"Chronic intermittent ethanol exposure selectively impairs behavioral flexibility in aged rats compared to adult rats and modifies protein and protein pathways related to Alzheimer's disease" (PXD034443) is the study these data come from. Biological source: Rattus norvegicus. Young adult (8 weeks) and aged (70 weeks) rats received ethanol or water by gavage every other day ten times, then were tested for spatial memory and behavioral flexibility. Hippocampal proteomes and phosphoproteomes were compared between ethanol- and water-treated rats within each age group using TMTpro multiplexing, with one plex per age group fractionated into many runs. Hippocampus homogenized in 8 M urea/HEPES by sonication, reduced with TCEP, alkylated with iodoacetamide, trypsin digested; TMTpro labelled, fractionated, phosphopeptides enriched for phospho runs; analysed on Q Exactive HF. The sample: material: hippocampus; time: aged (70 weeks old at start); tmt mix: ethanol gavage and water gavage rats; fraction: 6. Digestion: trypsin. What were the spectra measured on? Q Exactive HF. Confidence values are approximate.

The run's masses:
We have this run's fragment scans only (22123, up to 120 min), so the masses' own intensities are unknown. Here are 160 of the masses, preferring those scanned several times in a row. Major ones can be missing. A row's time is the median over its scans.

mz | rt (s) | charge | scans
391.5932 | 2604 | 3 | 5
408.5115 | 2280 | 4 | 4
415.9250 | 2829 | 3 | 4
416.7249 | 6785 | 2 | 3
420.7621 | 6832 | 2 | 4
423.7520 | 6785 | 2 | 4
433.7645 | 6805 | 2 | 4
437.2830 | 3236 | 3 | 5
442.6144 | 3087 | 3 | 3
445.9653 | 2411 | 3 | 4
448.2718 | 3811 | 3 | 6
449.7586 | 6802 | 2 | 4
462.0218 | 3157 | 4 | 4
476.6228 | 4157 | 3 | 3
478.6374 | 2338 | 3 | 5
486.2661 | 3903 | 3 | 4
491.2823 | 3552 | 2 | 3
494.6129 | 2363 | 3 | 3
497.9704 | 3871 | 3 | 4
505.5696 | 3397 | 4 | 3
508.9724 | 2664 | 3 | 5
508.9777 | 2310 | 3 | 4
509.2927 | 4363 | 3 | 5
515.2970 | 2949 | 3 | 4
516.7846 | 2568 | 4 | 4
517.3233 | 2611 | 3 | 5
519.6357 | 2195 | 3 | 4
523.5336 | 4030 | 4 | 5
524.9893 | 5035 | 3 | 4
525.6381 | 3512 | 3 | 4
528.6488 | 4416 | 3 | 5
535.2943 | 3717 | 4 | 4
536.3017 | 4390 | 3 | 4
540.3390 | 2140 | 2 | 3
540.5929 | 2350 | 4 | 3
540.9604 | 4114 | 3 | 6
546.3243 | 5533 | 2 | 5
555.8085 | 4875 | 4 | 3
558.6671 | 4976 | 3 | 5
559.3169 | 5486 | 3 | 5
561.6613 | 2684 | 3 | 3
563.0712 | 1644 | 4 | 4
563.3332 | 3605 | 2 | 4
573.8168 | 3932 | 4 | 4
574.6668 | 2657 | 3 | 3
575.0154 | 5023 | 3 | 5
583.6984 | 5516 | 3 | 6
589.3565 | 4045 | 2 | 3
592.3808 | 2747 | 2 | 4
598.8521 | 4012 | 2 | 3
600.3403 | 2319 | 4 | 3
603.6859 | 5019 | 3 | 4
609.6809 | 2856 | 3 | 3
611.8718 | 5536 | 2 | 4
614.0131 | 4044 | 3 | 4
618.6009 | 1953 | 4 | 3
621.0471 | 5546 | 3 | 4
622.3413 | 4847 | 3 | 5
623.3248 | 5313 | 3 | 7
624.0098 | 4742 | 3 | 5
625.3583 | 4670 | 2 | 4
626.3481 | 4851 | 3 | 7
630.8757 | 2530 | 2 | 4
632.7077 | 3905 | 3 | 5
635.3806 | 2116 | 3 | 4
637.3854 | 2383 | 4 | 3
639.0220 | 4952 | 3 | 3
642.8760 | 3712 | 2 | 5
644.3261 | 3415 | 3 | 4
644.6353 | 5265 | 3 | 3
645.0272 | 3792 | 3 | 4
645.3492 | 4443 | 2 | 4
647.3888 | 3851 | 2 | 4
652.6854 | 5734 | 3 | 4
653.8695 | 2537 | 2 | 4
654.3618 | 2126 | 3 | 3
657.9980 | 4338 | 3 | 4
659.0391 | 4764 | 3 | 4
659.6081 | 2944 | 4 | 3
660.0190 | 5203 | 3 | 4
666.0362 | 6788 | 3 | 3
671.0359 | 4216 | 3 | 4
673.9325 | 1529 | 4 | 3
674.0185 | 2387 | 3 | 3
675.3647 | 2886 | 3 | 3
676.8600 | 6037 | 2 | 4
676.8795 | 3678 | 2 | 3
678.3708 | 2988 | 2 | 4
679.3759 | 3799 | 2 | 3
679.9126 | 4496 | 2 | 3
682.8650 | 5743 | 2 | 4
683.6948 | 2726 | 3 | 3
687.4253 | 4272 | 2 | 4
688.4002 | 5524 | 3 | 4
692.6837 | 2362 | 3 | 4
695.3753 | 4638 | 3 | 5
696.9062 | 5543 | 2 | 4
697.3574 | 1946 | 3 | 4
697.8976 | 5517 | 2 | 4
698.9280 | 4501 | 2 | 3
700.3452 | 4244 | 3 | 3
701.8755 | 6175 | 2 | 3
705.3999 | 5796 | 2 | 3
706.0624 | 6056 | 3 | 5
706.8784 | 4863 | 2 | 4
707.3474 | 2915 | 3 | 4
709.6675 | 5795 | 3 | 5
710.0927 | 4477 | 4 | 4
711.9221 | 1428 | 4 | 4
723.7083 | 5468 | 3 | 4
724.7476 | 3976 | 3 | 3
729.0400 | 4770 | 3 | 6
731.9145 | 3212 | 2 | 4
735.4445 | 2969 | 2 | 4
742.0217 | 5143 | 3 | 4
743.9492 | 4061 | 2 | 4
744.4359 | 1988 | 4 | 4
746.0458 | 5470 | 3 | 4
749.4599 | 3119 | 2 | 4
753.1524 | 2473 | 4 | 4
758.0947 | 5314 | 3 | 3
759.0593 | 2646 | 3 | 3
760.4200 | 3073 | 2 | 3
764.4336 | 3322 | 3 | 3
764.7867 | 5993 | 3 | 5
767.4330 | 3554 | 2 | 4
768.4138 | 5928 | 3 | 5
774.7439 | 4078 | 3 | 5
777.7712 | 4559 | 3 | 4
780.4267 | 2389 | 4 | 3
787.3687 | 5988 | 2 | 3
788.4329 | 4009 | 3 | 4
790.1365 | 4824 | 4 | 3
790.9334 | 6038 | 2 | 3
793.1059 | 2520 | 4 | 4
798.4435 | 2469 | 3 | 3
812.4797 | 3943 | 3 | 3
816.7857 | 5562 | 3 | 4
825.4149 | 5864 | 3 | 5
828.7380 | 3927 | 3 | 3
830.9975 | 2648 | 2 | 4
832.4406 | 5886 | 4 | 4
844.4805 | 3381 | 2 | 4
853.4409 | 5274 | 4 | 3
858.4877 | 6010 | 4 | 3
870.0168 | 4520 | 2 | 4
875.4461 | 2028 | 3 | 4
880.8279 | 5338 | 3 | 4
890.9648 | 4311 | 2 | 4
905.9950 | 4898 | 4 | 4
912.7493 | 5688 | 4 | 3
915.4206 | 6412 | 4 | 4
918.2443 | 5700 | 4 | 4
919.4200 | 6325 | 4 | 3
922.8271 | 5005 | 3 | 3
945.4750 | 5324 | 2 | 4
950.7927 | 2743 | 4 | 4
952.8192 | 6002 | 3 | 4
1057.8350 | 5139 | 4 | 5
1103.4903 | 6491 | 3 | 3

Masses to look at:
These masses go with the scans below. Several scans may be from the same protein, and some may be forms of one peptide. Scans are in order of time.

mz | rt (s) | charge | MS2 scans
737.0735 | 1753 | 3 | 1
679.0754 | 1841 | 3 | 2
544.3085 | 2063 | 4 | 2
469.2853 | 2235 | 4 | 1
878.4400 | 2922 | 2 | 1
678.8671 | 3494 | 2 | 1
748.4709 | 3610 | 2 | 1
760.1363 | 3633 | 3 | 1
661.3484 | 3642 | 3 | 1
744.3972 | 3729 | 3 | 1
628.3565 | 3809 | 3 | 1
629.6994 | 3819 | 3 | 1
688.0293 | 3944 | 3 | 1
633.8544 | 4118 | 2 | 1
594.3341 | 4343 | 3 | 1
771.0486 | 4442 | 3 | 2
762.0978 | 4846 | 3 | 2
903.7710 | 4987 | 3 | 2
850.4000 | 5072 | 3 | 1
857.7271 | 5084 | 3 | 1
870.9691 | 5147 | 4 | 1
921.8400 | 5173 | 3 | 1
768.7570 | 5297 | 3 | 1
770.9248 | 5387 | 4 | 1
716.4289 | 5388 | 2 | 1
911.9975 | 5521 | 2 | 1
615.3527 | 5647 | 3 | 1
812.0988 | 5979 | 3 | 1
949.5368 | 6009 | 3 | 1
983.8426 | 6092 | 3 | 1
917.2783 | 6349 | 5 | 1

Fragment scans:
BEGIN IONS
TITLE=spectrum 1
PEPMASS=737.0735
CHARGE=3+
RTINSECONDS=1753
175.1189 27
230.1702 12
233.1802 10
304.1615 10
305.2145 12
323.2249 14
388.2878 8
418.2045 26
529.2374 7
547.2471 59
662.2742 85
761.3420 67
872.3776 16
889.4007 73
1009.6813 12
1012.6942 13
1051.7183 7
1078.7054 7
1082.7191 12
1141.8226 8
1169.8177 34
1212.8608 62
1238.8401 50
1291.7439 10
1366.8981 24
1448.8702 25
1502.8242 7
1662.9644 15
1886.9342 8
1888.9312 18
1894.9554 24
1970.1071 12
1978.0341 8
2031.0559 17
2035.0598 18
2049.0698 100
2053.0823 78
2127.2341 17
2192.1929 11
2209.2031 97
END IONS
Annotated peaks: 2209.2031 [parent]; 662.2742 [y5]; 889.4007 [y7]; 761.3420 [y6]; 547.2471 [y4]; 1169.8177 [b2]; 175.1189 [y1]; 418.2045 [y3]; 1448.8702 [b4]; 872.3776 [y7-NH3]; 1662.9644 [b6]; 305.2145 [cleaved tag]; 304.1615 [y2]; 1141.8226 [a2]; 529.2374 [y4-H2O]
Sequence: (tmtpro)-K(tmtpro)K(tmtpro)C(triox)QVDENER
Certainty: 0.90
From: Sodium/potassium/calcium exchanger 2 (Slc24a2, O54701)

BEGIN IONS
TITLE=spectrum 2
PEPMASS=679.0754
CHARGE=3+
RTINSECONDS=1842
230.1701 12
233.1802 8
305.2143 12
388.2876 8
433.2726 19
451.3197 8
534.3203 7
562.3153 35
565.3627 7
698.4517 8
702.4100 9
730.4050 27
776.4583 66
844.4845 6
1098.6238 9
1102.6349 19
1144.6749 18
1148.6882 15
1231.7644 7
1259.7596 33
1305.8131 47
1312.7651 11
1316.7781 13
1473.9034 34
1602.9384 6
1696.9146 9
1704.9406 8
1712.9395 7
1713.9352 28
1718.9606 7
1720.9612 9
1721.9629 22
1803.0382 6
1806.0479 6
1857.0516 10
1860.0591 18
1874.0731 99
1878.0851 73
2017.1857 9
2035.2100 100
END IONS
Annotated peaks: 2035.2100 [parent]; 776.4583 [y4]; 1305.8131 [y6]; 562.3153 [b2]; 1473.9034 [y8]; 1259.7596 [b6]; 730.4050 [b4]; 433.2726 [b1]; 305.2143 [cleaved tag]; 702.4100 [a4]; 698.4517 [internal PAPK(tmtpro)]; 451.3197 [y1]; 534.3203 [a2]; 565.3627 [y2]; 1231.7644 [a6]; 1602.9384 [y9]
Sequence: (tmtpro)-QEPAPK(tmtpro)PNNK(tmtpro)
Certainty: 0.99
From: Cleavage and polyadenylation specificity factor subunit 7 (Cpsf7, Q5XI29)

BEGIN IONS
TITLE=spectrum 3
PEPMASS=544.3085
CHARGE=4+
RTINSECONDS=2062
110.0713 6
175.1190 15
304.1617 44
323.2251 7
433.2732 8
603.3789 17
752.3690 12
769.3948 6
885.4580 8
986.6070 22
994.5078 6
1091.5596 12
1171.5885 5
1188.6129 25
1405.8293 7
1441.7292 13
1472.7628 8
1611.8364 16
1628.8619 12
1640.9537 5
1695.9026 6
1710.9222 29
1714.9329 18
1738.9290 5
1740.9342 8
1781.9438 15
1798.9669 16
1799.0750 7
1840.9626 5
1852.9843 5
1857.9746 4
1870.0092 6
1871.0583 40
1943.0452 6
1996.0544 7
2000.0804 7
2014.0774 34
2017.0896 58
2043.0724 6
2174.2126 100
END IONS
Annotated peaks: 2174.2126 [parent]; 304.1617 [y2]; 1871.0583 [b16]; 1188.6129 [y10]; 986.6070 [b8]; 603.3789 [b4]; 1611.8364 [y15-NH3]; 1798.9669 [y17]; 175.1190 [y1]; 1781.9438 [y17-NH3]; 1441.7292 [y13-NH3]; 752.3690 [y6-NH3]; 1091.5596 [y9]; 1628.8619 [y15]; 433.2732 [b2]; 1405.8293 [b12]; 994.5078 [y8]; 769.3948 [y6]; 1171.5885 [y10-NH3]
Sequence: (tmtpro)-AGLGLGGRPPPQPPRDER
Certainty: 0.99
From: Similar to human chromosome 1 open reading frame 122 (C5h1orf122, A0ABK0LUK5)

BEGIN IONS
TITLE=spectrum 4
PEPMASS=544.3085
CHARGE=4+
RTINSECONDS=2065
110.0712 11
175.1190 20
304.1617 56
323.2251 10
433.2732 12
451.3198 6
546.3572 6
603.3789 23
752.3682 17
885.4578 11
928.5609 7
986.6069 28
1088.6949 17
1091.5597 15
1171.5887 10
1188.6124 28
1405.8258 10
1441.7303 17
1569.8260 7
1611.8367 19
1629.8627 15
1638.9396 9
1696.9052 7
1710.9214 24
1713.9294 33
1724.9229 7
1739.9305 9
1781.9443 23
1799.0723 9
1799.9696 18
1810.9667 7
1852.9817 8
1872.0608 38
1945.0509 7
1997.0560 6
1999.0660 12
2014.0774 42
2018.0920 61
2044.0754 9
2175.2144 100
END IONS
Same precursor as scan 3 and at about the same time. The peaks in common include scan 3's b2, b4, b8, b12, y1, y2, y9 and y10.
Annotated peaks: 304.1617 [y2]; 986.6069 [b8]; 1188.6124 [y10]; 603.3789 [b4]; 1781.9443 [y17-NH3]; 175.1190 [y1]; 1611.8367 [y15-NH3]; 752.3682 [y6-NH3]; 1441.7303 [y13-NH3]; 1091.5597 [y9]; 433.2732 [b2]; 1171.5887 [y10-NH3]; 1405.8258 [b12]; 1724.9229 [y16-NH3]; 546.3572 [b3]
Sequence: (tmtpro)-AGLGLGGRPPPQPPRDER
Certainty: 0.90
From: Similar to human chromosome 1 open reading frame 122 (C5h1orf122, A0ABK0LUK5)

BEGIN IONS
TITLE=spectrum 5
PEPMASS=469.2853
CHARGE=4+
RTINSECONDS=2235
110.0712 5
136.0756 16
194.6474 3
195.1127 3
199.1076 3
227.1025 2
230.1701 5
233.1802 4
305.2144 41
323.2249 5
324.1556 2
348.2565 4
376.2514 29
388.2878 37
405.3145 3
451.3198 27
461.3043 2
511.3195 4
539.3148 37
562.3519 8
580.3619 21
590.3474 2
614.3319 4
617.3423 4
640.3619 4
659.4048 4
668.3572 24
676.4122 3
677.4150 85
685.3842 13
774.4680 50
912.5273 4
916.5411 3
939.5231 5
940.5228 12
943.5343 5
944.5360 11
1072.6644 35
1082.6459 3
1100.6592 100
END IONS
Annotated peaks: 1100.6592 [b4]; 677.4150 [y3]; 774.4680 [y4]; 305.2144 [cleaved tag]; 539.3148 [b2]; 1072.6644 [a4]; 376.2514 [b1]; 451.3198 [y1]; 668.3572 [b3]; 580.3619 [y2]; 136.0756 [immonium Y]; 562.3519 [y2-H2O]; 511.3195 [a2]; 640.3619 [a3]; 659.4048 [y3-H2O]; 348.2565 [a1]; 199.1076 [internal PE-CO]; 195.1127 [internal PP]; 1082.6459 [b4-H2O]; 324.1556 [internal PPE]; 227.1025 [internal PE]
Sequence: (tmtpro)-AYEK(tmtpro)PPEK(tmtpro)
Certainty: 0.99
From: Interleukin enhancer-binding factor 2 (Ilf2, A0A0G2K368)

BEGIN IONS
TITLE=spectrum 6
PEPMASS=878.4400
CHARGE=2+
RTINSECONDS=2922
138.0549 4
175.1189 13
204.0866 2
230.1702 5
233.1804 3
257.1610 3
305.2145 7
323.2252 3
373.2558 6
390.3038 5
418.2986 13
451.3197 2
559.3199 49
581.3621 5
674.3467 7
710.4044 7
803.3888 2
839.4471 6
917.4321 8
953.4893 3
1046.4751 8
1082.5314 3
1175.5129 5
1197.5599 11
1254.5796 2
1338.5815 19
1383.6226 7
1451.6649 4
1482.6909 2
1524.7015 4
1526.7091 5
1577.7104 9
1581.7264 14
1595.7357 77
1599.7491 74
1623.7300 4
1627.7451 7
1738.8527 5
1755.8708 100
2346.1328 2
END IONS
Annotated peaks: 1755.8708 [parent]; 559.3199 [y5]; 1338.5815 [y11]; 175.1189 [y1]; 418.2986 [b1]; 1197.5599 [b7]; 917.4321 [y8]; 1046.4751 [y9]; 674.3467 [y6]; 710.4044 [b3]; 1383.6226 [b9]; 305.2145 [cleaved tag]; 839.4471 [b4]; 373.2558 [y3]; 390.3038 [a1]; 1175.5129 [y10]; 581.3621 [b2]; 1082.5314 [b6]; 257.1610 [y2-NH3]; 953.4893 [b5]; 1482.6909 [b10]; 1254.5796 [b8]; 803.3888 [y7]
Sequence: (tmtpro)-LYEENEDGEVVR
Certainty: 0.99
From: Vesicular inhibitory amino acid transporter (Slc32a1, O35458)

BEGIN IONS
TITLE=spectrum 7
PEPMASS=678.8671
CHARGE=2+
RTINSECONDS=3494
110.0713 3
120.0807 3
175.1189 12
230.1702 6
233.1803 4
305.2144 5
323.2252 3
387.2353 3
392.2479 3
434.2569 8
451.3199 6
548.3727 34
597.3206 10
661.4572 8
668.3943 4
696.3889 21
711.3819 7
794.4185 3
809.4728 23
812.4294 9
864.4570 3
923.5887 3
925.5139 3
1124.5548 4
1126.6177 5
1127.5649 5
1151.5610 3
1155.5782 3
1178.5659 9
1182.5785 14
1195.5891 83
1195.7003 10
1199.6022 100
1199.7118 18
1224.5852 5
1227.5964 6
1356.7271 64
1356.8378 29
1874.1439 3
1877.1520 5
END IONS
Annotated peaks: 1356.7271 [parent]; 175.1189 [y1]; 812.4294 [b5]; 711.3819 [b4]; 305.2144 [cleaved tag]; 925.5139 [b6]; 794.4185 [b5-H2O]; 864.4570 [y7]; 120.0807 [immonium F]
Sequence: (tmtpro)-GMAFTLQER
Certainty: 0.90
From: Malic enzyme (Me2, A0A0G2K502)

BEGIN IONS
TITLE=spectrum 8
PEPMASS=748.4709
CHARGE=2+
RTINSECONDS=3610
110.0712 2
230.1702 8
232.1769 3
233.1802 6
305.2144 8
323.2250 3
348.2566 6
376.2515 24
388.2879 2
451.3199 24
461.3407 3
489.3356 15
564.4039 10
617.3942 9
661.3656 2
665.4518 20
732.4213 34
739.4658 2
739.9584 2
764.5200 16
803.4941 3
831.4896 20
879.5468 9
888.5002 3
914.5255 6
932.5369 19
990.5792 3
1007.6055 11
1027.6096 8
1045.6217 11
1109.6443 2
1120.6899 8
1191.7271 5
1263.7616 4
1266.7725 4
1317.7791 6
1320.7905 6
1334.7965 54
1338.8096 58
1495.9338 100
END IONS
Annotated peaks: 1495.9338 [parent]; 732.4213 [b4]; 376.2515 [b1]; 451.3199 [y1]; 665.4518 [y3]; 831.4896 [b5]; 932.5369 [b6]; 764.5200 [y4]; 489.3356 [b2]; 1007.6055 [y6]; 1045.6217 [b7]; 564.4039 [y2]; 879.5468 [y5]; 617.3942 [b3]; 305.2144 [cleaved tag]; 1120.6899 [y7]; 1027.6096 [b7-H2O]; 914.5255 [b6-H2O]; 348.2566 [a1]; 461.3407 [a2]; 803.4941 [a5]; 990.5792 [y6-NH3]; 739.4658 [parent-H2O++]; 739.9584 [parent-NH3++]
Sequence: (tmtpro)-AIQDVTIK(tmtpro)
Certainty: 0.99
From: Ring finger protein 214 (Rnf214, D4A3V4)

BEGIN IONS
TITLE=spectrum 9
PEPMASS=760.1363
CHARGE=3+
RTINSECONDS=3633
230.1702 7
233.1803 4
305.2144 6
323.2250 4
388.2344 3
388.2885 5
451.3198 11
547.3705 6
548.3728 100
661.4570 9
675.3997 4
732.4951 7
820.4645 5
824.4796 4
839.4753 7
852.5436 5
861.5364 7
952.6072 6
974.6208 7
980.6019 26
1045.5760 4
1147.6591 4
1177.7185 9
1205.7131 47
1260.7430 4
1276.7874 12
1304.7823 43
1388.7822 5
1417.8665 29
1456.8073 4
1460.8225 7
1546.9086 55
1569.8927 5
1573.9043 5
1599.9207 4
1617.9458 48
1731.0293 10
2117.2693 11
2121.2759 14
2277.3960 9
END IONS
Annotated peaks: 548.3728 [y2]; 1546.9086 [b8]; 1617.9458 [b9]; 1205.7131 [b5]; 1304.7823 [b6]; 1417.8665 [b7]; 980.6019 [b3]; 1276.7874 [a6]; 451.3198 [y1]; 1731.0293 [b10]; 1177.7185 [a5]; 661.4570 [y3]; 861.5364 [y5]; 732.4951 [y4]; 974.6208 [y6]; 952.6072 [a3]; 305.2144 [cleaved tag]; 852.5436 [b2]
Sequence: (tmtpro)-DK(tmtpro)QPQVLEAIPK(tmtpro)
Certainty: 0.99
From: Glutamate-rich 5 (Erich5, F1M6T7)

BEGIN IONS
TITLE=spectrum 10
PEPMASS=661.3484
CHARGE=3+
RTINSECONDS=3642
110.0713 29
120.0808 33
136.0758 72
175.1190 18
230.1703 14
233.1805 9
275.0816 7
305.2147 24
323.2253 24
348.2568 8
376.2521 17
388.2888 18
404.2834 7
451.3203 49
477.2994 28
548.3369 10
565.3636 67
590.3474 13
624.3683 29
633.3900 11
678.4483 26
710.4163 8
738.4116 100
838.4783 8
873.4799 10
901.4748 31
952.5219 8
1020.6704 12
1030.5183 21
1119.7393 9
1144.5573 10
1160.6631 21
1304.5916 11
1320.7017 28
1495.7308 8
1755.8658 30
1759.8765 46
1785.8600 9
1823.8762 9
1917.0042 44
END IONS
Annotated peaks: 738.4116 [b4]; 136.0758 [immonium Y]; 565.3636 [y2]; 451.3203 [y1]; 120.0808 [immonium F]; 901.4748 [b5]; 624.3683 [b3]; 477.2994 [b2]; 678.4483 [y3]; 305.2147 [cleaved tag]; 1030.5183 [b6]; 376.2521 [b1]; 1304.5916 [b8]; 1144.5573 [b7]; 548.3369 [y2-NH3]; 873.4799 [a5]; 710.4163 [a4]; 348.2568 [a1]; 952.5219 [y5]; 838.4783 [y4]; 275.0816 [internal NC(cam)]
Sequence: (tmtpro)-ATFNYENC(cam)LNK(tmtpro)
Certainty: 0.99
From: Sodium- and chloride-dependent transporter XTRP3 (Slc6a20, Q64093)

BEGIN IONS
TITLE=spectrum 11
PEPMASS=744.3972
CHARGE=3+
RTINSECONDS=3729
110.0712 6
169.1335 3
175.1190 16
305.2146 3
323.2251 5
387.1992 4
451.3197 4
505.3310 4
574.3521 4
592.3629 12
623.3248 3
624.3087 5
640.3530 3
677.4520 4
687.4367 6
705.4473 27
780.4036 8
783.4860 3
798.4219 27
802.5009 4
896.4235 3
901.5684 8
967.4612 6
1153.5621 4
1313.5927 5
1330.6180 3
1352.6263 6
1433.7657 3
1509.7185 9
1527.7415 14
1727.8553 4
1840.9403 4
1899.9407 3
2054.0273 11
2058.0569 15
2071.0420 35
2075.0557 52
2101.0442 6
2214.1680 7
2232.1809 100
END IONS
Annotated peaks: 705.4473 [b4]; 798.4219 [y7]; 175.1190 [y1]; 592.3629 [b3]; 1509.7185 [y14-NH3]; 901.5684 [b6]; 967.4612 [y9-NH3]; 687.4367 [b4-H2O]; 1313.5927 [y12-NH3]; 387.1992 [y3]; 802.5009 [b5]; 574.3521 [b3-H2O]; 505.3310 [b2]; 677.4520 [a4]; 1153.5621 [y11-NH3]; 1433.7657 [b11]; 640.3530 [y5]; 623.3248 [y5-NH3]; 896.4235 [y8-NH3]; 305.2146 [cleaved tag]; 1330.6180 [y12]
Sequence: (tmtpro)-SLSLPVC(cam)SVADSAPRPDR
Certainty: 0.99
From: F-box and leucine-rich repeat protein 18 (Fbxl18, D3ZU50)

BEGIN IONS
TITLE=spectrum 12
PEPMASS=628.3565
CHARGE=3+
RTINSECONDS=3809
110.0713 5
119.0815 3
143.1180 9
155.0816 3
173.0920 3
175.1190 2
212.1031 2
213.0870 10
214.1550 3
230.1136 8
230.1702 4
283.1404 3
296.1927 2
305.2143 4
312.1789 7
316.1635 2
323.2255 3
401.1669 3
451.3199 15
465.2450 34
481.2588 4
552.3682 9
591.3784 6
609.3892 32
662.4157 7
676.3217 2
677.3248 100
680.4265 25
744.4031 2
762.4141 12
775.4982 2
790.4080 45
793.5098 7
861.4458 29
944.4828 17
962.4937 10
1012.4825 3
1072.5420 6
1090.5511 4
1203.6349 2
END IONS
Annotated peaks: 677.3248 [b3]; 790.4080 [b4]; 465.2450 [b1]; 609.3892 [y3]; 861.4458 [b5]; 680.4265 [y4]; 944.4828 [b6-H2O]; 451.3199 [y1]; 762.4141 [a4]; 213.0870 [internal PD]; 962.4937 [b6]; 552.3682 [y2]; 230.1136 [internal TQ]; 793.5098 [y5]; 662.4157 [y4-H2O]; 591.3784 [y3-H2O]; 1072.5420 [b7-H2O]; 1090.5511 [b7]; 305.2143 [cleaved tag]; 155.0816 [internal AT-H2O]; 173.0920 [internal AT]; 775.4982 [y5-H2O]; 296.1927 [y3-H2O++]; 1203.6349 [b8]; 212.1031 [internal TQ-H2O]
Sequence: (tmtpro)-C(cam)PDIATQLAGTK(tmtpro)
Certainty: 0.99
From: Glutathione synthetase (Gss, P46413)

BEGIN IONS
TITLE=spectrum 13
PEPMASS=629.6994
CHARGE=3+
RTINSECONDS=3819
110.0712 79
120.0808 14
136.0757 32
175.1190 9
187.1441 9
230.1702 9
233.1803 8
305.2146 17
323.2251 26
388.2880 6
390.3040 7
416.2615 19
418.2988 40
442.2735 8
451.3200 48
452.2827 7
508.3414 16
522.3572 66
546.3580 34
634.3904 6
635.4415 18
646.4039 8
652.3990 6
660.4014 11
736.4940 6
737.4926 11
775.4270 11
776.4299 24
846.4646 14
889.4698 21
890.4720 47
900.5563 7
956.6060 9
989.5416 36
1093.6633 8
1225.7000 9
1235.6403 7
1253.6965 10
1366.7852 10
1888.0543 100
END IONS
Annotated peaks: 522.3572 [y2]; 451.3200 [y1]; 418.2988 [b1]; 546.3580 [b2]; 136.0757 [immonium Y]; 889.4698 [b5]; 635.4415 [y3]; 305.2146 [cleaved tag]; 775.4270 [b4]; 660.4014 [b3]; 390.3040 [a1]; 736.4940 [y4]
Sequence: (tmtpro)-LQNN(deam)NVYTIAK(tmtpro)
Certainty: 0.90
Not ruled out: (tmtpro)-LQNNN(deam)VYTIAK(tmtpro), 0.05
Too few site-determining ions to place the modification firmly.
From: AP-2 complex subunit beta (Ap2b1, P62944)

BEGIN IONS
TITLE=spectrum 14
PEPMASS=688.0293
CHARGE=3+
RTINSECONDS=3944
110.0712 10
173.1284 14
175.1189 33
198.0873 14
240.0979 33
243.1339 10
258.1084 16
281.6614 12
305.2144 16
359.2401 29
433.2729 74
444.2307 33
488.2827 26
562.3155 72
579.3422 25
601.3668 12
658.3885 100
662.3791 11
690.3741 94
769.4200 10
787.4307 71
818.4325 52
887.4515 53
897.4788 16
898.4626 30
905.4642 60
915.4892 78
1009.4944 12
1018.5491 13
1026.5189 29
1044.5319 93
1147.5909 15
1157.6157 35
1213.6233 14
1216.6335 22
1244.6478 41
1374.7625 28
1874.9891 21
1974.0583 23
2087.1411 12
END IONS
Annotated peaks: 658.3885 [y6]; 690.3741 [b3]; 1044.5319 [y9]; 915.4892 [y8]; 433.2729 [b1]; 562.3155 [b2]; 787.4307 [y7]; 905.4642 [b5]; 887.4515 [b5-H2O]; 818.4325 [b4]; 1244.6478 [y11]; 1157.6157 [y10]; 175.1189 [y1]; 240.0979 [internal EQ-H2O]; 898.4626 [y8-NH3]; 1026.5189 [y9-H2O]; 359.2401 [y3]; 488.2827 [y4]; 258.1084 [internal EQ]; 897.4788 [y8-H2O]; 305.2144 [cleaved tag]; 1147.5909 [b7]; 1018.5491 [b6]; 601.3668 [y5]; 662.3791 [a3]; 769.4200 [y7-H2O]; 243.1339 [internal LE]
Sequence: (tmtpro)-QEQQSLEQEGLEALR
Certainty: 0.99
From: Secernin-2 (Scrn2, Q6AYR8)

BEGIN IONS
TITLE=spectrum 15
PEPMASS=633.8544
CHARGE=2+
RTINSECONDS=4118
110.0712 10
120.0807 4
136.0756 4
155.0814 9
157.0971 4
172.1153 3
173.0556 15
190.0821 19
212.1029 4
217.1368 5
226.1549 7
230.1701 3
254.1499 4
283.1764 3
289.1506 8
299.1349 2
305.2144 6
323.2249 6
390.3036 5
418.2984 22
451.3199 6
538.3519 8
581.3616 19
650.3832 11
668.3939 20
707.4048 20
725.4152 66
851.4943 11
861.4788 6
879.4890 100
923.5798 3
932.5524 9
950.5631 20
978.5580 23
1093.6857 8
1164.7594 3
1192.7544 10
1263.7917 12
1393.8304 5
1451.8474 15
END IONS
Annotated peaks: 879.4890 [b6]; 725.4152 [b4]; 978.5580 [b7]; 418.2984 [b1]; 707.4048 [b4-H2O]; 950.5631 [a7]; 668.3939 [b3]; 581.3616 [b2]; 190.0821 [y2]; 173.0556 [y2-NH3]; 650.3832 [b3-H2O]; 851.4943 [a6]; 155.0814 [internal GP]; 289.1506 [y3]; 861.4788 [b6-H2O]; 305.2144 [cleaved tag]; 390.3036 [a1]; 212.1029 [internal GPG]; 136.0756 [immonium Y]; 157.0971 [internal GV]; 254.1499 [internal PGV]; 299.1349 [internal SGPG]
Sequence: (tmtpro)-LYSGPGVVGN
Certainty: 0.99
From: Mannose-1-phosphate guanylyltransferase catalytic subunit beta (Gmppb, A6I329)

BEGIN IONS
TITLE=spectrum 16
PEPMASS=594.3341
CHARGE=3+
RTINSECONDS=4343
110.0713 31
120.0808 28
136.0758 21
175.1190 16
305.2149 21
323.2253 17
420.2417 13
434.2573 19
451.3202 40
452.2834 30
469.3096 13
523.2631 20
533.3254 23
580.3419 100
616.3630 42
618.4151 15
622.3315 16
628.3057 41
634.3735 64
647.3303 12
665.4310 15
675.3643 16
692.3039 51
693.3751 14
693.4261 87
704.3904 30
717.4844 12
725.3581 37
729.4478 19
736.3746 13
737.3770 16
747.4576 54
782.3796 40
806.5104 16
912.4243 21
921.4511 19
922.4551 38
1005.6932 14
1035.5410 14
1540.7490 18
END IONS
Annotated peaks: 634.3735 [b3]; 747.4576 [b4]; 616.3630 [b3-H2O]; 120.0808 [immonium F]; 533.3254 [b2]; 305.2149 [cleaved tag]; 523.2631 [y4]; 921.4511 [y8]; 434.2573 [b1]; 729.4478 [b4-H2O]; 622.3315 [y5]; 175.1190 [y1]; 736.3746 [y6]
Sequence: (tmtpro)-EVTLLGQNVNSFR
Certainty: 0.99
From: Mitochondrial tRNA methylthiotransferase CDK5RAP1 (Cdk5rap1, Q9JLH6)

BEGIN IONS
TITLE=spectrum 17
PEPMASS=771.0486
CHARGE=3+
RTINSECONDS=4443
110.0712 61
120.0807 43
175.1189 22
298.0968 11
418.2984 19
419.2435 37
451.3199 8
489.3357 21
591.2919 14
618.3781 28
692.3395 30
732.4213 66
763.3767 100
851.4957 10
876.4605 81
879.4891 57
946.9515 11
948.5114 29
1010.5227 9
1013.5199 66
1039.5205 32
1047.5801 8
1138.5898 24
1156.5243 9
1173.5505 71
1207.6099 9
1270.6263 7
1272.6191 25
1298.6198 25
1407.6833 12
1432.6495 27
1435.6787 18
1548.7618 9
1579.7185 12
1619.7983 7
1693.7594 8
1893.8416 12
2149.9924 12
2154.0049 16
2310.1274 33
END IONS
Annotated peaks: 763.3767 [y7]; 876.4605 [y8]; 1173.5505 [y10]; 1013.5199 [y9]; 732.4213 [b4]; 110.0712 [immonium H]; 879.4891 [b5]; 120.0807 [immonium F]; 419.2435 [y3]; 1039.5205 [b6]; 692.3395 [y6]; 618.3781 [b3]; 1432.6495 [y12]; 1298.6198 [b8]; 1272.6191 [y11]; 1138.5898 [b7]; 175.1189 [y1]; 489.3357 [b2]; 418.2984 [b1]; 1435.6787 [b9]; 591.2919 [y5]; 1579.7185 [y13]; 1407.6833 [a9]; 1893.8416 [y16]; 946.9515 [b14++]; 298.0968 [internal C(cam)H]; 851.4957 [a5]; 1548.7618 [b10]; 1156.5243 [y10-NH3]; 1693.7594 [y14]; 1270.6263 [a8]; 1619.7983 [b11]
Sequence: (tmtpro)-LAENFC(cam)VC(cam)HLATGDMLR
Certainty: 0.99
From: Adenylate kinase 2, mitochondrial (Ak2, P29410)

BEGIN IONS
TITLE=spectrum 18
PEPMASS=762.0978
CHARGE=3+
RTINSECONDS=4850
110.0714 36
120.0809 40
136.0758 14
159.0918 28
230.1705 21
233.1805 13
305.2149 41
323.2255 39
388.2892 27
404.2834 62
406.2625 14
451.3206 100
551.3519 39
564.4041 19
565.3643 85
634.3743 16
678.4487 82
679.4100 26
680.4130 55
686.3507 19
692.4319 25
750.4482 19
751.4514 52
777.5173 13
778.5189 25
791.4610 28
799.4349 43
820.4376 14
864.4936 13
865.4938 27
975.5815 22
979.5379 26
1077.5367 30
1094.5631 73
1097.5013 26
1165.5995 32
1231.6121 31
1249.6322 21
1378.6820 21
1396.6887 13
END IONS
Annotated peaks: 451.3206 [y1]; 565.3643 [y2]; 678.4487 [y3]; 404.2834 [b1]; 305.2149 [cleaved tag]; 120.0809 [immonium F]; 551.3519 [b2]; 679.4100 [b3]; 750.4482 [b4]; 777.5173 [y4]; 864.4936 [b5]
Sequence: (tmtpro)-VFQANNDATELVLNK(tmtpro)
Certainty: 0.99
From: Neuropilin-2 (Nrp2, O35276)

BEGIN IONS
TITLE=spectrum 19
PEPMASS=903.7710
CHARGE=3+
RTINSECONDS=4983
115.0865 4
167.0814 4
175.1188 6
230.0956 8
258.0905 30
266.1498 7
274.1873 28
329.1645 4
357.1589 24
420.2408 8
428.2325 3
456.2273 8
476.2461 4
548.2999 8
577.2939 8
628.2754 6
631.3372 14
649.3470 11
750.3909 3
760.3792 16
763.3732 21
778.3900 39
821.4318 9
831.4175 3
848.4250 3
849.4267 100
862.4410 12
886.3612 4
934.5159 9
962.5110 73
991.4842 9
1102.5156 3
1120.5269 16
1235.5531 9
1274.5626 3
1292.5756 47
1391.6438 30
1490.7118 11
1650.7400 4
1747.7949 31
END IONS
Annotated peaks: 849.4267 [b5]; 962.5110 [b6]; 1292.5756 [y11]; 778.3900 [b4]; 1747.7949 [y15]; 1391.6438 [y12]; 258.0905 [internal PC(cam)]; 274.1873 [y2]; 357.1589 [internal PC(cam)V]; 763.3732 [y6]; 760.3792 [b4-H2O]; 1120.5269 [y9]; 631.3372 [b3-H2O]; 862.4410 [y7]; 1490.7118 [y13]; 649.3470 [b3]; 991.4842 [y8]; 1235.5531 [y10]; 934.5159 [a6]; 821.4318 [a5]; 548.2999 [b2]; 230.0956 [internal PC(cam)-CO]; 420.2408 [b1]; 577.2939 [y5]; 456.2273 [internal PC(cam)VV]; 175.1188 [y1]; 628.2754 [internal PC(cam)VVGD]; 1650.7400 [y14]; 476.2461 [y4]; 831.4175 [b5-H2O]; 750.3909 [a4]; 1274.5626 [y11-H2O]; 1102.5156 [y9-H2O]
Sequence: (tmtpro)-DQTEAIPC(cam)VVGDEEVWTSDVR
Certainty: 0.99
From: Multifunctional fusion protein (Aldh4a1, B4F768)

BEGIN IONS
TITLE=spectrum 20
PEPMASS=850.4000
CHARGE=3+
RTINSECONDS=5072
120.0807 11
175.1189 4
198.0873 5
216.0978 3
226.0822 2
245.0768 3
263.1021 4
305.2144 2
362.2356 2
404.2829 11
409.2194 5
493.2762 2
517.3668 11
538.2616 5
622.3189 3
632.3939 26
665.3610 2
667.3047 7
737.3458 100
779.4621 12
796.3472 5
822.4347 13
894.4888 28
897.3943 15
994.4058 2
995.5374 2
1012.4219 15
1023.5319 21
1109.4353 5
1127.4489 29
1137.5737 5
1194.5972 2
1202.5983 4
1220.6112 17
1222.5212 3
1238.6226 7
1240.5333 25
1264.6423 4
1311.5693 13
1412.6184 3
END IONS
Annotated peaks: 1127.4489 [y9]; 894.4888 [b5]; 632.3939 [b3]; 1240.5333 [y10]; 1023.5319 [b6]; 1220.6112 [b8-H2O]; 1012.4219 [y8]; 897.3943 [y7]; 1311.5693 [y11]; 779.4621 [b4]; 404.2829 [b1]; 517.3668 [b2]; 120.0807 [immonium F]; 667.3047 [y5]; 1238.6226 [b8]; 796.3472 [y6]; 198.0873 [internal NT-H2O]; 409.2194 [y3]; 1137.5737 [b7]; 538.2616 [y4]; 1109.4353 [y9-H2O]; 175.1189 [y1]; 263.1021 [internal DF]; 245.0768 [internal DE]; 1222.5212 [y10-H2O]; 1412.6184 [y12]; 216.0978 [internal NT]; 994.4058 [y8-H2O]; 995.5374 [a6]; 305.2144 [cleaved tag]
Sequence: (tmtpro)-VIDFDENTALDDTEEESFR
Certainty: 0.99
From: Reticulocalbin-2 (Rcn2, Q62703)

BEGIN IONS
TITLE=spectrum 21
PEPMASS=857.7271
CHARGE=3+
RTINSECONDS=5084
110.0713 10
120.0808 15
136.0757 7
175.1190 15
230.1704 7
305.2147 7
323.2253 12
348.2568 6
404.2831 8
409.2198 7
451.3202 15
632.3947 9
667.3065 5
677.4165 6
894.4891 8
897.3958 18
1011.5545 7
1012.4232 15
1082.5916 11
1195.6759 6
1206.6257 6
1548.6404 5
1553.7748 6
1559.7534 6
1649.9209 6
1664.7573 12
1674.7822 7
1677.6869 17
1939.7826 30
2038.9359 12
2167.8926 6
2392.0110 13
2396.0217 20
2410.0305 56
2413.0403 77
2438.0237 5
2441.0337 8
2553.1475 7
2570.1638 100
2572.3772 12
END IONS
Annotated peaks: 1939.7826 [y16]; 897.3958 [y7]; 1677.6869 [y14]; 175.1190 [y1]; 1012.4232 [y8]; 120.0808 [immonium F]; 632.3947 [b3]; 404.2831 [b1]; 894.4891 [b5]; 305.2147 [cleaved tag]; 1674.7822 [b12]; 409.2198 [y3]; 2167.8926 [y18]; 1559.7534 [b11]; 667.3065 [y5]
Sequence: (tmtpro)-VIDFDENTALDDTEEESFR, carrying a sodium ion in place of a proton (+21.982 Da) at an undetermined site
Certainty: 0.40
From: Reticulocalbin-2 (Rcn2, Q62703), if the peptide is right

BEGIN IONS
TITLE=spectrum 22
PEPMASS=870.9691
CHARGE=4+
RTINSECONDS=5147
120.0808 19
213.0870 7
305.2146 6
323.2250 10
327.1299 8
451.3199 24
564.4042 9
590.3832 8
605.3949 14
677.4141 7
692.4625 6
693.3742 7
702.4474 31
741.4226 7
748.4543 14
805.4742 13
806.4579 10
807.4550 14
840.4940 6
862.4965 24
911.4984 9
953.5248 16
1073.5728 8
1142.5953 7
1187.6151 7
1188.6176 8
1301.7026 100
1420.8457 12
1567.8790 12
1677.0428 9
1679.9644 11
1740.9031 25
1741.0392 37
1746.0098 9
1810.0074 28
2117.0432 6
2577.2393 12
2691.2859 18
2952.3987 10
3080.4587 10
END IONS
Annotated peaks: 451.3199 [y1]; 120.0808 [immonium F]; 953.5248 [b6]; 1679.9644 [y9-NH3]; 806.4579 [b5]; 693.3742 [b4]; 305.2146 [cleaved tag]; 840.4940 [y9-NH3++]
Sequence: (tmtpro)-DVSSLFPDVVNC(cam)M(ox)QTDNLELK(tmtpro)K(tmtpro)
Certainty: 0.60
From: AP-2 complex subunit beta (Ap2b1, P62944), if the peptide is right

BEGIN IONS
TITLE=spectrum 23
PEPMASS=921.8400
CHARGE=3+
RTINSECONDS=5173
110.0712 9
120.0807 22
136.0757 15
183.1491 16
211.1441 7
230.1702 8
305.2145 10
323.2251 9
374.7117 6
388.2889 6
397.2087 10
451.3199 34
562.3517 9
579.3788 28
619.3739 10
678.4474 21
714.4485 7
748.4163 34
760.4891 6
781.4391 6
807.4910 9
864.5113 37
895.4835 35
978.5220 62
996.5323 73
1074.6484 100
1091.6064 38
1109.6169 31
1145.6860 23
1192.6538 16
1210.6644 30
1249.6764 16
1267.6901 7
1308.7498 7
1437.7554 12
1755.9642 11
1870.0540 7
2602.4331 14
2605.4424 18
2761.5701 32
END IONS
Annotated peaks: 1074.6484 [y7]; 996.5323 [b6]; 978.5220 [b6-H2O]; 1091.6064 [b7-H2O]; 864.5113 [y5]; 895.4835 [b5]; 748.4163 [b4]; 451.3199 [y1]; 1109.6169 [b7]; 1210.6644 [b8]; 579.3788 [y2]; 1145.6860 [y8]; 120.0807 [immonium F]; 678.4474 [y3]; 1192.6538 [b8-H2O]; 183.1491 [internal PI-CO]; 1249.6764 [b9-H2O]; 136.0757 [immonium Y]; 1437.7554 [b11-H2O]; 305.2145 [cleaved tag]; 619.3739 [b3]; 397.2087 [internal PIGE]; 562.3517 [y2-NH3]; 807.4910 [y4]; 1267.6901 [b9]; 1308.7498 [y9]; 211.1441 [internal PI]
Sequence: (tmtpro)-SLNEFTITGSTYAPIGEVQK(tmtpro)
Certainty: 0.99
From: Sarcoplasmic/endoplasmic reticulum calcium ATPase 2 (Atp2a2, P11507)

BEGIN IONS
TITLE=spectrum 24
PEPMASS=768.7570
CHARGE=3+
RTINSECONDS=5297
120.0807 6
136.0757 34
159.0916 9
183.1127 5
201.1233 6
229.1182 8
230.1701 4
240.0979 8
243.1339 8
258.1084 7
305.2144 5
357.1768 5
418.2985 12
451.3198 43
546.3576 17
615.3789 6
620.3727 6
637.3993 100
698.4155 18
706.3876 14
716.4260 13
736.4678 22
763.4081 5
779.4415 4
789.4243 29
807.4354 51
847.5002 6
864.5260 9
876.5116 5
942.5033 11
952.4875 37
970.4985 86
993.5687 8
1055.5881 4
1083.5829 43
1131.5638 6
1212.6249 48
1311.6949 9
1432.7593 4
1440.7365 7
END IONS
Annotated peaks: 637.3993 [y2]; 970.4985 [b5]; 807.4354 [b4]; 1212.6249 [b7]; 1083.5829 [b6]; 451.3198 [y1]; 952.4875 [b5-H2O]; 136.0757 [immonium Y]; 789.4243 [b4-H2O]; 736.4678 [y3]; 546.3576 [b2]; 706.3876 [b3]; 418.2985 [b1]; 942.5033 [a5]; 1311.6949 [b8]; 159.0916 [immonium W]; 864.5260 [y4]; 243.1339 [internal IE]; 993.5687 [y5]; 229.1182 [internal EV]; 240.0979 [internal EQ-H2O]; 1440.7365 [b9]; 258.1084 [internal EQ]; 620.3727 [y2-NH3]; 847.5002 [y4-NH3]; 201.1233 [internal EV-CO]; 305.2144 [cleaved tag]; 357.1768 [internal VEQ]; 1055.5881 [a6]; 779.4415 [a4]
Sequence: (tmtpro)-LQC(cam)TYIEVEQVWK(tmtpro)
Certainty: 0.99
From: Secernin-2 (Scrn2, Q6AYR8)

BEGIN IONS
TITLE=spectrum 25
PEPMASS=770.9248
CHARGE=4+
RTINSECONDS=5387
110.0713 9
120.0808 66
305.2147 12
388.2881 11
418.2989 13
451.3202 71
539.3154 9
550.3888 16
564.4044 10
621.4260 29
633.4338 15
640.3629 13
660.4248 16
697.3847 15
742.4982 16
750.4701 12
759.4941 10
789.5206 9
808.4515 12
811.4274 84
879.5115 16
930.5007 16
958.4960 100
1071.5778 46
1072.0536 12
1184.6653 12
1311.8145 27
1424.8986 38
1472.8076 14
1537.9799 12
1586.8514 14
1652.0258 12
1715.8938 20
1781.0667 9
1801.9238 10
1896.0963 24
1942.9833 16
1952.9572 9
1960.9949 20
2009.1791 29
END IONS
Annotated peaks: 451.3202 [y1]; 120.0808 [immonium F]; 1715.8938 [b13]; 1960.9949 [b16]; 1942.9833 [b16-H2O]; 550.3888 [y2]; 1586.8514 [b12]; 1472.8076 [b11]; 1072.0536 [b18-H2O++]; 305.2147 [cleaved tag]; 110.0713 [immonium H]
Sequence: (tmtpro)-TVEEVLGHFGVNESTGLSLEQVK(tmtpro)
Certainty: 0.90
From: Sarcoplasmic/endoplasmic reticulum calcium ATPase 2 (Atp2a2, P11507)

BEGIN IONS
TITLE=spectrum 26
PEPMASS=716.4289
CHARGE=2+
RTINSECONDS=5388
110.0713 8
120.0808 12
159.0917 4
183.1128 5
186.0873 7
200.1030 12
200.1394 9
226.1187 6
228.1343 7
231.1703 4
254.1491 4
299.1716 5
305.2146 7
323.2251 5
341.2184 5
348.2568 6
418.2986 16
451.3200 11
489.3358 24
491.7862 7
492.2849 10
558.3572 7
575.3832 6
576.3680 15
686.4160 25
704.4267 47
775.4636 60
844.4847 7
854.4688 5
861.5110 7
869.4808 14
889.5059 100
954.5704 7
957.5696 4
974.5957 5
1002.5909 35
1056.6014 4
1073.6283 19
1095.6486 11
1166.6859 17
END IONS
Annotated peaks: 889.5059 [b6]; 775.4636 [b5]; 704.4267 [b4]; 1002.5909 [b7]; 686.4160 [b4-H2O]; 489.3358 [b2]; 1073.6283 [b8]; 418.2986 [b1]; 576.3680 [b3]; 200.1030 [internal QA]; 200.1394 [internal NI-CO]; 558.3572 [b3-H2O]; 861.5110 [a6]; 305.2146 [cleaved tag]; 186.0873 [internal AN]; 228.1343 [internal NI]; 299.1716 [internal ANI]; 974.5957 [a7]; 341.2184 [y3-H2O]; 1056.6014 [b8-NH3]; 231.1703 [y2]
Sequence: (tmtpro)-LASQANIAQVL
Certainty: 0.99
From: AP-2 complex subunit beta (Ap2b1, P62944) (or a close relative)

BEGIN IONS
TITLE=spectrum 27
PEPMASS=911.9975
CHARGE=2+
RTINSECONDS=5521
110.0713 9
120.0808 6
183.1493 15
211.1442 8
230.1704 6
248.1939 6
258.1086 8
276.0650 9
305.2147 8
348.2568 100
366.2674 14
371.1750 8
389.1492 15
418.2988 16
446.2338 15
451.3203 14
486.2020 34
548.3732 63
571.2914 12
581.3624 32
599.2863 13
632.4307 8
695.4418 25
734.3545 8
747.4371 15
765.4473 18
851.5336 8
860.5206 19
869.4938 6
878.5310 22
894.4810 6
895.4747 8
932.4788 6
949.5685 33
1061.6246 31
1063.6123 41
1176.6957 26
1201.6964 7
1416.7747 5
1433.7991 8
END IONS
Annotated peaks: 1063.6123 [b7]; 949.5685 [b6]; 581.3624 [b2]; 1176.6957 [b8]; 878.5310 [b5]; 860.5206 [b5-H2O]; 765.4473 [b4]; 418.2988 [b1]; 747.4371 [b4-H2O]; 1433.7991 [b10]; 305.2147 [cleaved tag]; 1416.7747 [b10-NH3]
Sequence: (tmtpro)-LYPSLANIQEVSAN
Certainty: 0.99
From: Malic enzyme (Me2, A0A0G2K502)

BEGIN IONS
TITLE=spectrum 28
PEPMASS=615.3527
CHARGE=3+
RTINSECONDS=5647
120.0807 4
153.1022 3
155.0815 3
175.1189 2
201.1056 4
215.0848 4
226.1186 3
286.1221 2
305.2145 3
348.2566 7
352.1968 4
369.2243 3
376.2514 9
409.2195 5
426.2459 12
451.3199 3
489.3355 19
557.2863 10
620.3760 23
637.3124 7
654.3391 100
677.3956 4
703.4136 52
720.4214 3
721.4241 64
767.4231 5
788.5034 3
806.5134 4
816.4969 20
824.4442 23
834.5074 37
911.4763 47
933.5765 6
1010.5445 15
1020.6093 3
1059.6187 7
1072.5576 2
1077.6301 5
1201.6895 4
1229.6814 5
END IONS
Annotated peaks: 654.3391 [y6]; 721.4241 [b4]; 703.4136 [b4-H2O]; 911.4763 [y9]; 834.5074 [b5]; 620.3760 [b3]; 824.4442 [y8]; 816.4969 [b5-H2O]; 489.3355 [b2]; 1010.5445 [y10]; 426.2459 [y4]; 557.2863 [y5]; 376.2514 [b1]; 637.3124 [y6-NH3]; 348.2566 [a1]; 1059.6187 [b8-H2O]; 933.5765 [b6]; 409.2195 [y4-NH3]; 1077.6301 [b8]; 767.4231 [y7]; 352.1968 [y3-NH3]; 806.5134 [a5]; 369.2243 [y3]; 1020.6093 [b7]; 305.2145 [cleaved tag]; 155.0815 [internal GP]; 286.1221 [internal PMG]; 175.1189 [y1]
Sequence: (tmtpro)-AIMTLVSGIPMGPPR
Certainty: 0.99
From: N-acetylneuraminate lyase (Npl, Q66H59)

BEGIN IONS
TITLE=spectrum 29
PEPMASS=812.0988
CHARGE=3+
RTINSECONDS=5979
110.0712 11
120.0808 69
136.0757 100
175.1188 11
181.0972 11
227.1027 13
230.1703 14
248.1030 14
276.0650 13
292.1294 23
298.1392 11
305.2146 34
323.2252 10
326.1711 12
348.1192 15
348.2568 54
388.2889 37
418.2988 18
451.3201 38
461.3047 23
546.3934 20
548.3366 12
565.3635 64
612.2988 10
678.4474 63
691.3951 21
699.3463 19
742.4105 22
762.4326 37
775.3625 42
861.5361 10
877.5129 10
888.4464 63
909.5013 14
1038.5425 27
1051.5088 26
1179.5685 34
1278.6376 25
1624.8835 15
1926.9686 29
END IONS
Annotated peaks: 136.0757 [immonium Y]; 565.3635 [y2]; 678.4474 [y3]; 888.4464 [b8]; 775.3625 [b7]; 1179.5685 [b10]; 305.2146 [cleaved tag]; 1051.5088 [b9]; 1278.6376 [b11]; 292.1294 [internal QY]; 546.3934 [internal LK(tmtpro)]; 227.1027 [internal PE]; 548.3366 [y2-NH3]; 326.1711 [internal PEV]; 298.1392 [b3]; 612.2988 [b6]; 861.5361 [y5-NH3]
Sequence: APEVSQYIYQVYDSILK(tmtpro)N
Certainty: 0.99
From: AP-2 complex subunit beta (Ap2b1, P62944)

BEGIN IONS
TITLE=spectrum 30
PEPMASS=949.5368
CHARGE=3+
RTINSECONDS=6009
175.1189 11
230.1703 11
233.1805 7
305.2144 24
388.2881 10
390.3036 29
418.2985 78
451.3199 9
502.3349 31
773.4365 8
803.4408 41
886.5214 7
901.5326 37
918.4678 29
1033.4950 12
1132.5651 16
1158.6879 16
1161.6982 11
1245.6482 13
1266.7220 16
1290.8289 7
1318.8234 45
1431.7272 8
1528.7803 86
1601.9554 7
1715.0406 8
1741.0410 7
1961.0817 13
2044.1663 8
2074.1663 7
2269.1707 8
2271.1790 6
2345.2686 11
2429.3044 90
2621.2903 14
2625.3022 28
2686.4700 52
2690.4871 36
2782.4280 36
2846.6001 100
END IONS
Annotated peaks: 2846.6001 [parent]; 2429.3044 [y17]; 1528.7803 [y12]; 418.2985 [b1]; 1318.8234 [b6]; 803.4408 [y6]; 901.5326 [internal PEELK(tmtpro)]; 502.3349 [y4]; 390.3036 [a1]; 918.4678 [y7]; 305.2144 [cleaved tag]; 1132.5651 [y9]; 1245.6482 [y10]; 1961.0817 [y13]; 1033.4950 [y8]; 175.1189 [y1]; 2345.2686 [b14]; 773.4365 [b4]; 2044.1663 [b12]; 1715.0406 [b9]; 1431.7272 [y11]; 2074.1663 [y14]; 1290.8289 [a6]; 886.5214 [b5]; 1601.9554 [b8]
Sequence: (tmtpro)-IPEELK(tmtpro)PWLVDDWDLITR
Certainty: 0.99
From: Mortality factor 4-like protein 1 (Morf4l1, Q6AYU1)

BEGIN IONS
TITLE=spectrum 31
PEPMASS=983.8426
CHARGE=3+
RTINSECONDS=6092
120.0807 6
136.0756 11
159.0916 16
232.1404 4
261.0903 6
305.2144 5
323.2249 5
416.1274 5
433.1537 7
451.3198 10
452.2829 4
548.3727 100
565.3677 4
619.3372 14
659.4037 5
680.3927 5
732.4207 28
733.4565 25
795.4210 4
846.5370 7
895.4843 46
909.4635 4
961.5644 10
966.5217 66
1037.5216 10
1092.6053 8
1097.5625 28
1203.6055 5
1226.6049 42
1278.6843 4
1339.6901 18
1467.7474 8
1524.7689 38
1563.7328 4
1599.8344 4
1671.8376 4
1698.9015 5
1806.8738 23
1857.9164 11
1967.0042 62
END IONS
Annotated peaks: 548.3727 [y2]; 966.5217 [b6]; 895.4843 [b5]; 1226.6049 [b8]; 1524.7689 [b11]; 732.4207 [b4]; 1097.5625 [b7]; 733.4565 [y4]; 1339.6901 [b9]; 159.0916 [immonium W]; 619.3372 [b3]; 136.0756 [immonium Y]; 1857.9164 [b13]; 451.3198 [y1]; 961.5644 [y6]; 1467.7474 [b10]; 1092.6053 [y7]; 846.5370 [y5]; 433.1537 [internal WMD]; 261.0903 [internal ME]; 120.0807 [immonium F]; 659.4037 [y3-NH3]; 305.2144 [cleaved tag]; 1671.8376 [b12]; 1278.6843 [y8]
Sequence: (tmtpro)-EGQLYAMELQGFWMDIGQPK(tmtpro)
Certainty: 0.99
From: Mannose-1-phosphate guanylyltransferase catalytic subunit beta (Gmppb, A6I329)

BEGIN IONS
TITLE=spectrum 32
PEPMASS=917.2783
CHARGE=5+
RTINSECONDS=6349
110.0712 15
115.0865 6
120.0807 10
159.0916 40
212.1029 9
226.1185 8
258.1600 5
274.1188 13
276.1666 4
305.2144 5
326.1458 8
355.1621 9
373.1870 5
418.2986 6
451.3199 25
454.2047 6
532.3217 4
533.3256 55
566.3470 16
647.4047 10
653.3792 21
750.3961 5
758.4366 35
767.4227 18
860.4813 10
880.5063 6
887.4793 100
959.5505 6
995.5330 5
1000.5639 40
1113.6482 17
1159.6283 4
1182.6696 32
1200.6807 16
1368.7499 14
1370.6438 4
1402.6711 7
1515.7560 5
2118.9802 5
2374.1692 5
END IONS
Annotated peaks: 887.4793 [b5]; 533.3256 [b2]; 1000.5639 [b6]; 159.0916 [immonium W]; 758.4366 [b4]; 1182.6696 [b8-H2O]; 451.3199 [y1]; 653.3792 [y3]; 767.4227 [y4]; 1113.6482 [b7]; 566.3470 [y2]; 1200.6807 [b8]; 110.0712 [immonium H]; 1368.7499 [b9-H2O]; 274.1188 [internal SW]; 355.1621 [internal PQE]; 212.1029 [internal PN]; 226.1185 [internal PQ]; 326.1458 [internal PNN]; 418.2986 [b1]; 880.5063 [y5]; 454.2047 [internal PNNQ]; 373.1870 [internal SWV]; 750.3961 [y4-NH3]; 305.2144 [cleaved tag]; 995.5330 [y6]; 1370.6438 [y9]
Sequence: (tmtpro)-LDPQELLSWVVPNNQGIAQEEALHLIDEMDLNSDK(tmtpro)
Certainty: 0.90
From: Reticulocalbin-2 (Rcn2, Q62703)

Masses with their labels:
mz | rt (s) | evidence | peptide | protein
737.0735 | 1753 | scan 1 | (tmtpro)-K(tmtpro)K(tmtpro)C(triox)QVDENER | Slc24a2
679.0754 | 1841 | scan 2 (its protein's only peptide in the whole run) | (tmtpro)-QEPAPK(tmtpro)PNNK(tmtpro) | Cpsf7 (rests on one peptide)
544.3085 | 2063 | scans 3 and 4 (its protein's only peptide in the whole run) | (tmtpro)-AGLGLGGRPPPQPPRDER | C5h1orf122 (rests on one peptide)
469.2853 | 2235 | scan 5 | (tmtpro)-AYEK(tmtpro)PPEK(tmtpro) | Ilf2
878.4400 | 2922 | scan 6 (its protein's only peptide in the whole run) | (tmtpro)-LYEENEDGEVVR | Slc32a1 (rests on one peptide)
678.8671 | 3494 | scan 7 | (tmtpro)-GMAFTLQER | Me2
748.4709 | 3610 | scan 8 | (tmtpro)-AIQDVTIK(tmtpro) | Rnf214
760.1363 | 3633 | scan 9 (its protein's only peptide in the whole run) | (tmtpro)-DK(tmtpro)QPQVLEAIPK(tmtpro) | Erich5 (rests on one peptide)
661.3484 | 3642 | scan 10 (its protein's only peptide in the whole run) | (tmtpro)-ATFNYENC(cam)LNK(tmtpro) | Slc6a20 (rests on one peptide)
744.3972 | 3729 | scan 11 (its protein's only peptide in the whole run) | (tmtpro)-SLSLPVC(cam)SVADSAPRPDR | Fbxl18 (rests on one peptide)
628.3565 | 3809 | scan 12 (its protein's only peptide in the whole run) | (tmtpro)-C(cam)PDIATQLAGTK(tmtpro) | Gss (rests on one peptide)
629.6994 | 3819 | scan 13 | (tmtpro)-LQNN(deam)NVYTIAK(tmtpro) (site uncertain) | Ap2b1
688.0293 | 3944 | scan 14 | (tmtpro)-QEQQSLEQEGLEALR | Scrn2
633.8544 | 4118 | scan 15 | (tmtpro)-LYSGPGVVGN | Gmppb
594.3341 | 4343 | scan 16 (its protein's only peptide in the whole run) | (tmtpro)-EVTLLGQNVNSFR | Cdk5rap1 (rests on one peptide)
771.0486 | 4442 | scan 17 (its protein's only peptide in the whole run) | (tmtpro)-LAENFC(cam)VC(cam)HLATGDMLR | Ak2 (rests on one peptide)
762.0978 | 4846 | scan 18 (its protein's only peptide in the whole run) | (tmtpro)-VFQANNDATELVLNK(tmtpro) | Nrp2 (rests on one peptide)
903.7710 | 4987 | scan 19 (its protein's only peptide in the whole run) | (tmtpro)-DQTEAIPC(cam)VVGDEEVWTSDVR | Aldh4a1 (rests on one peptide)
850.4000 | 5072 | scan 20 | (tmtpro)-VIDFDENTALDDTEEESFR | Rcn2
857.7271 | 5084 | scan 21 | (tmtpro)-VIDFDENTALDDTEEESFR, carrying a sodium ion in place of a proton (+21.982 Da) at an undetermined site (only a guess) | Rcn2, if the peptide is right
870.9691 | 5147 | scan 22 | (tmtpro)-DVSSLFPDVVNC(cam)M(ox)QTDNLELK(tmtpro)K(tmtpro) (uncertain) | Ap2b1, if the peptide is right
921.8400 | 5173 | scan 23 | (tmtpro)-SLNEFTITGSTYAPIGEVQK(tmtpro) | Atp2a2
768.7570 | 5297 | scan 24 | (tmtpro)-LQC(cam)TYIEVEQVWK(tmtpro) | Scrn2
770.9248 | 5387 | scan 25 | (tmtpro)-TVEEVLGHFGVNESTGLSLEQVK(tmtpro) | Atp2a2
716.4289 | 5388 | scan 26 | (tmtpro)-LASQANIAQVL | Ap2b1 (or a close relative)
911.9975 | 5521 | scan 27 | (tmtpro)-LYPSLANIQEVSAN | Me2
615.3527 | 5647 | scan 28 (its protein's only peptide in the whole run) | (tmtpro)-AIMTLVSGIPMGPPR | Npl (rests on one peptide)
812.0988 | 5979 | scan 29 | APEVSQYIYQVYDSILK(tmtpro)N | Ap2b1
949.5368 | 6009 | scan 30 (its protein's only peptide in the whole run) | (tmtpro)-IPEELK(tmtpro)PWLVDDWDLITR | Morf4l1 (rests on one peptide)
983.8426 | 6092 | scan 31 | (tmtpro)-EGQLYAMELQGFWMDIGQPK(tmtpro) | Gmppb
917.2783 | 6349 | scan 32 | (tmtpro)-LDPQELLSWVVPNNQGIAQEEALHLIDEMDLNSDK(tmtpro) | Rcn2

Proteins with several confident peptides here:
- Scans 7 and 27: 2 peptides of Malic enzyme (Me2, A0A0G2K502). These scans cover residues 51-59 and 526-539 of its 598 residues.
- Scans 13, 26 and 29: 3 peptides of AP-2 complex subunit beta (Ap2b1, P62944). These scans cover residues 345-355, 868-878 and 920-937 of its 937 residues. 1 of the peptides could also come from a close relative. Scan 22 may belong here too.
- Scans 14 and 24: 2 peptides of Secernin-2 (Scrn2, Q6AYR8). These scans cover residues 57-69 and 379-393 of its 423 residues.
- Scans 15 and 31: 2 peptides of Mannose-1-phosphate guanylyltransferase catalytic subunit beta (Gmppb, A6I329). These scans cover residues 204-223 and 244-253 of its 360 residues.
- Scans 20 and 32: 2 peptides of Reticulocalbin-2 (Rcn2, Q62703). These scans cover residues 133-151 and 250-284 of its 320 residues. Scan 21 may belong here too.
- Scans 23 and 25: 2 peptides of Sarcoplasmic/endoplasmic reticulum calcium ATPase 2 (Atp2a2, P11507). These scans cover residues 8-30 and 378-397 of its 1043 residues.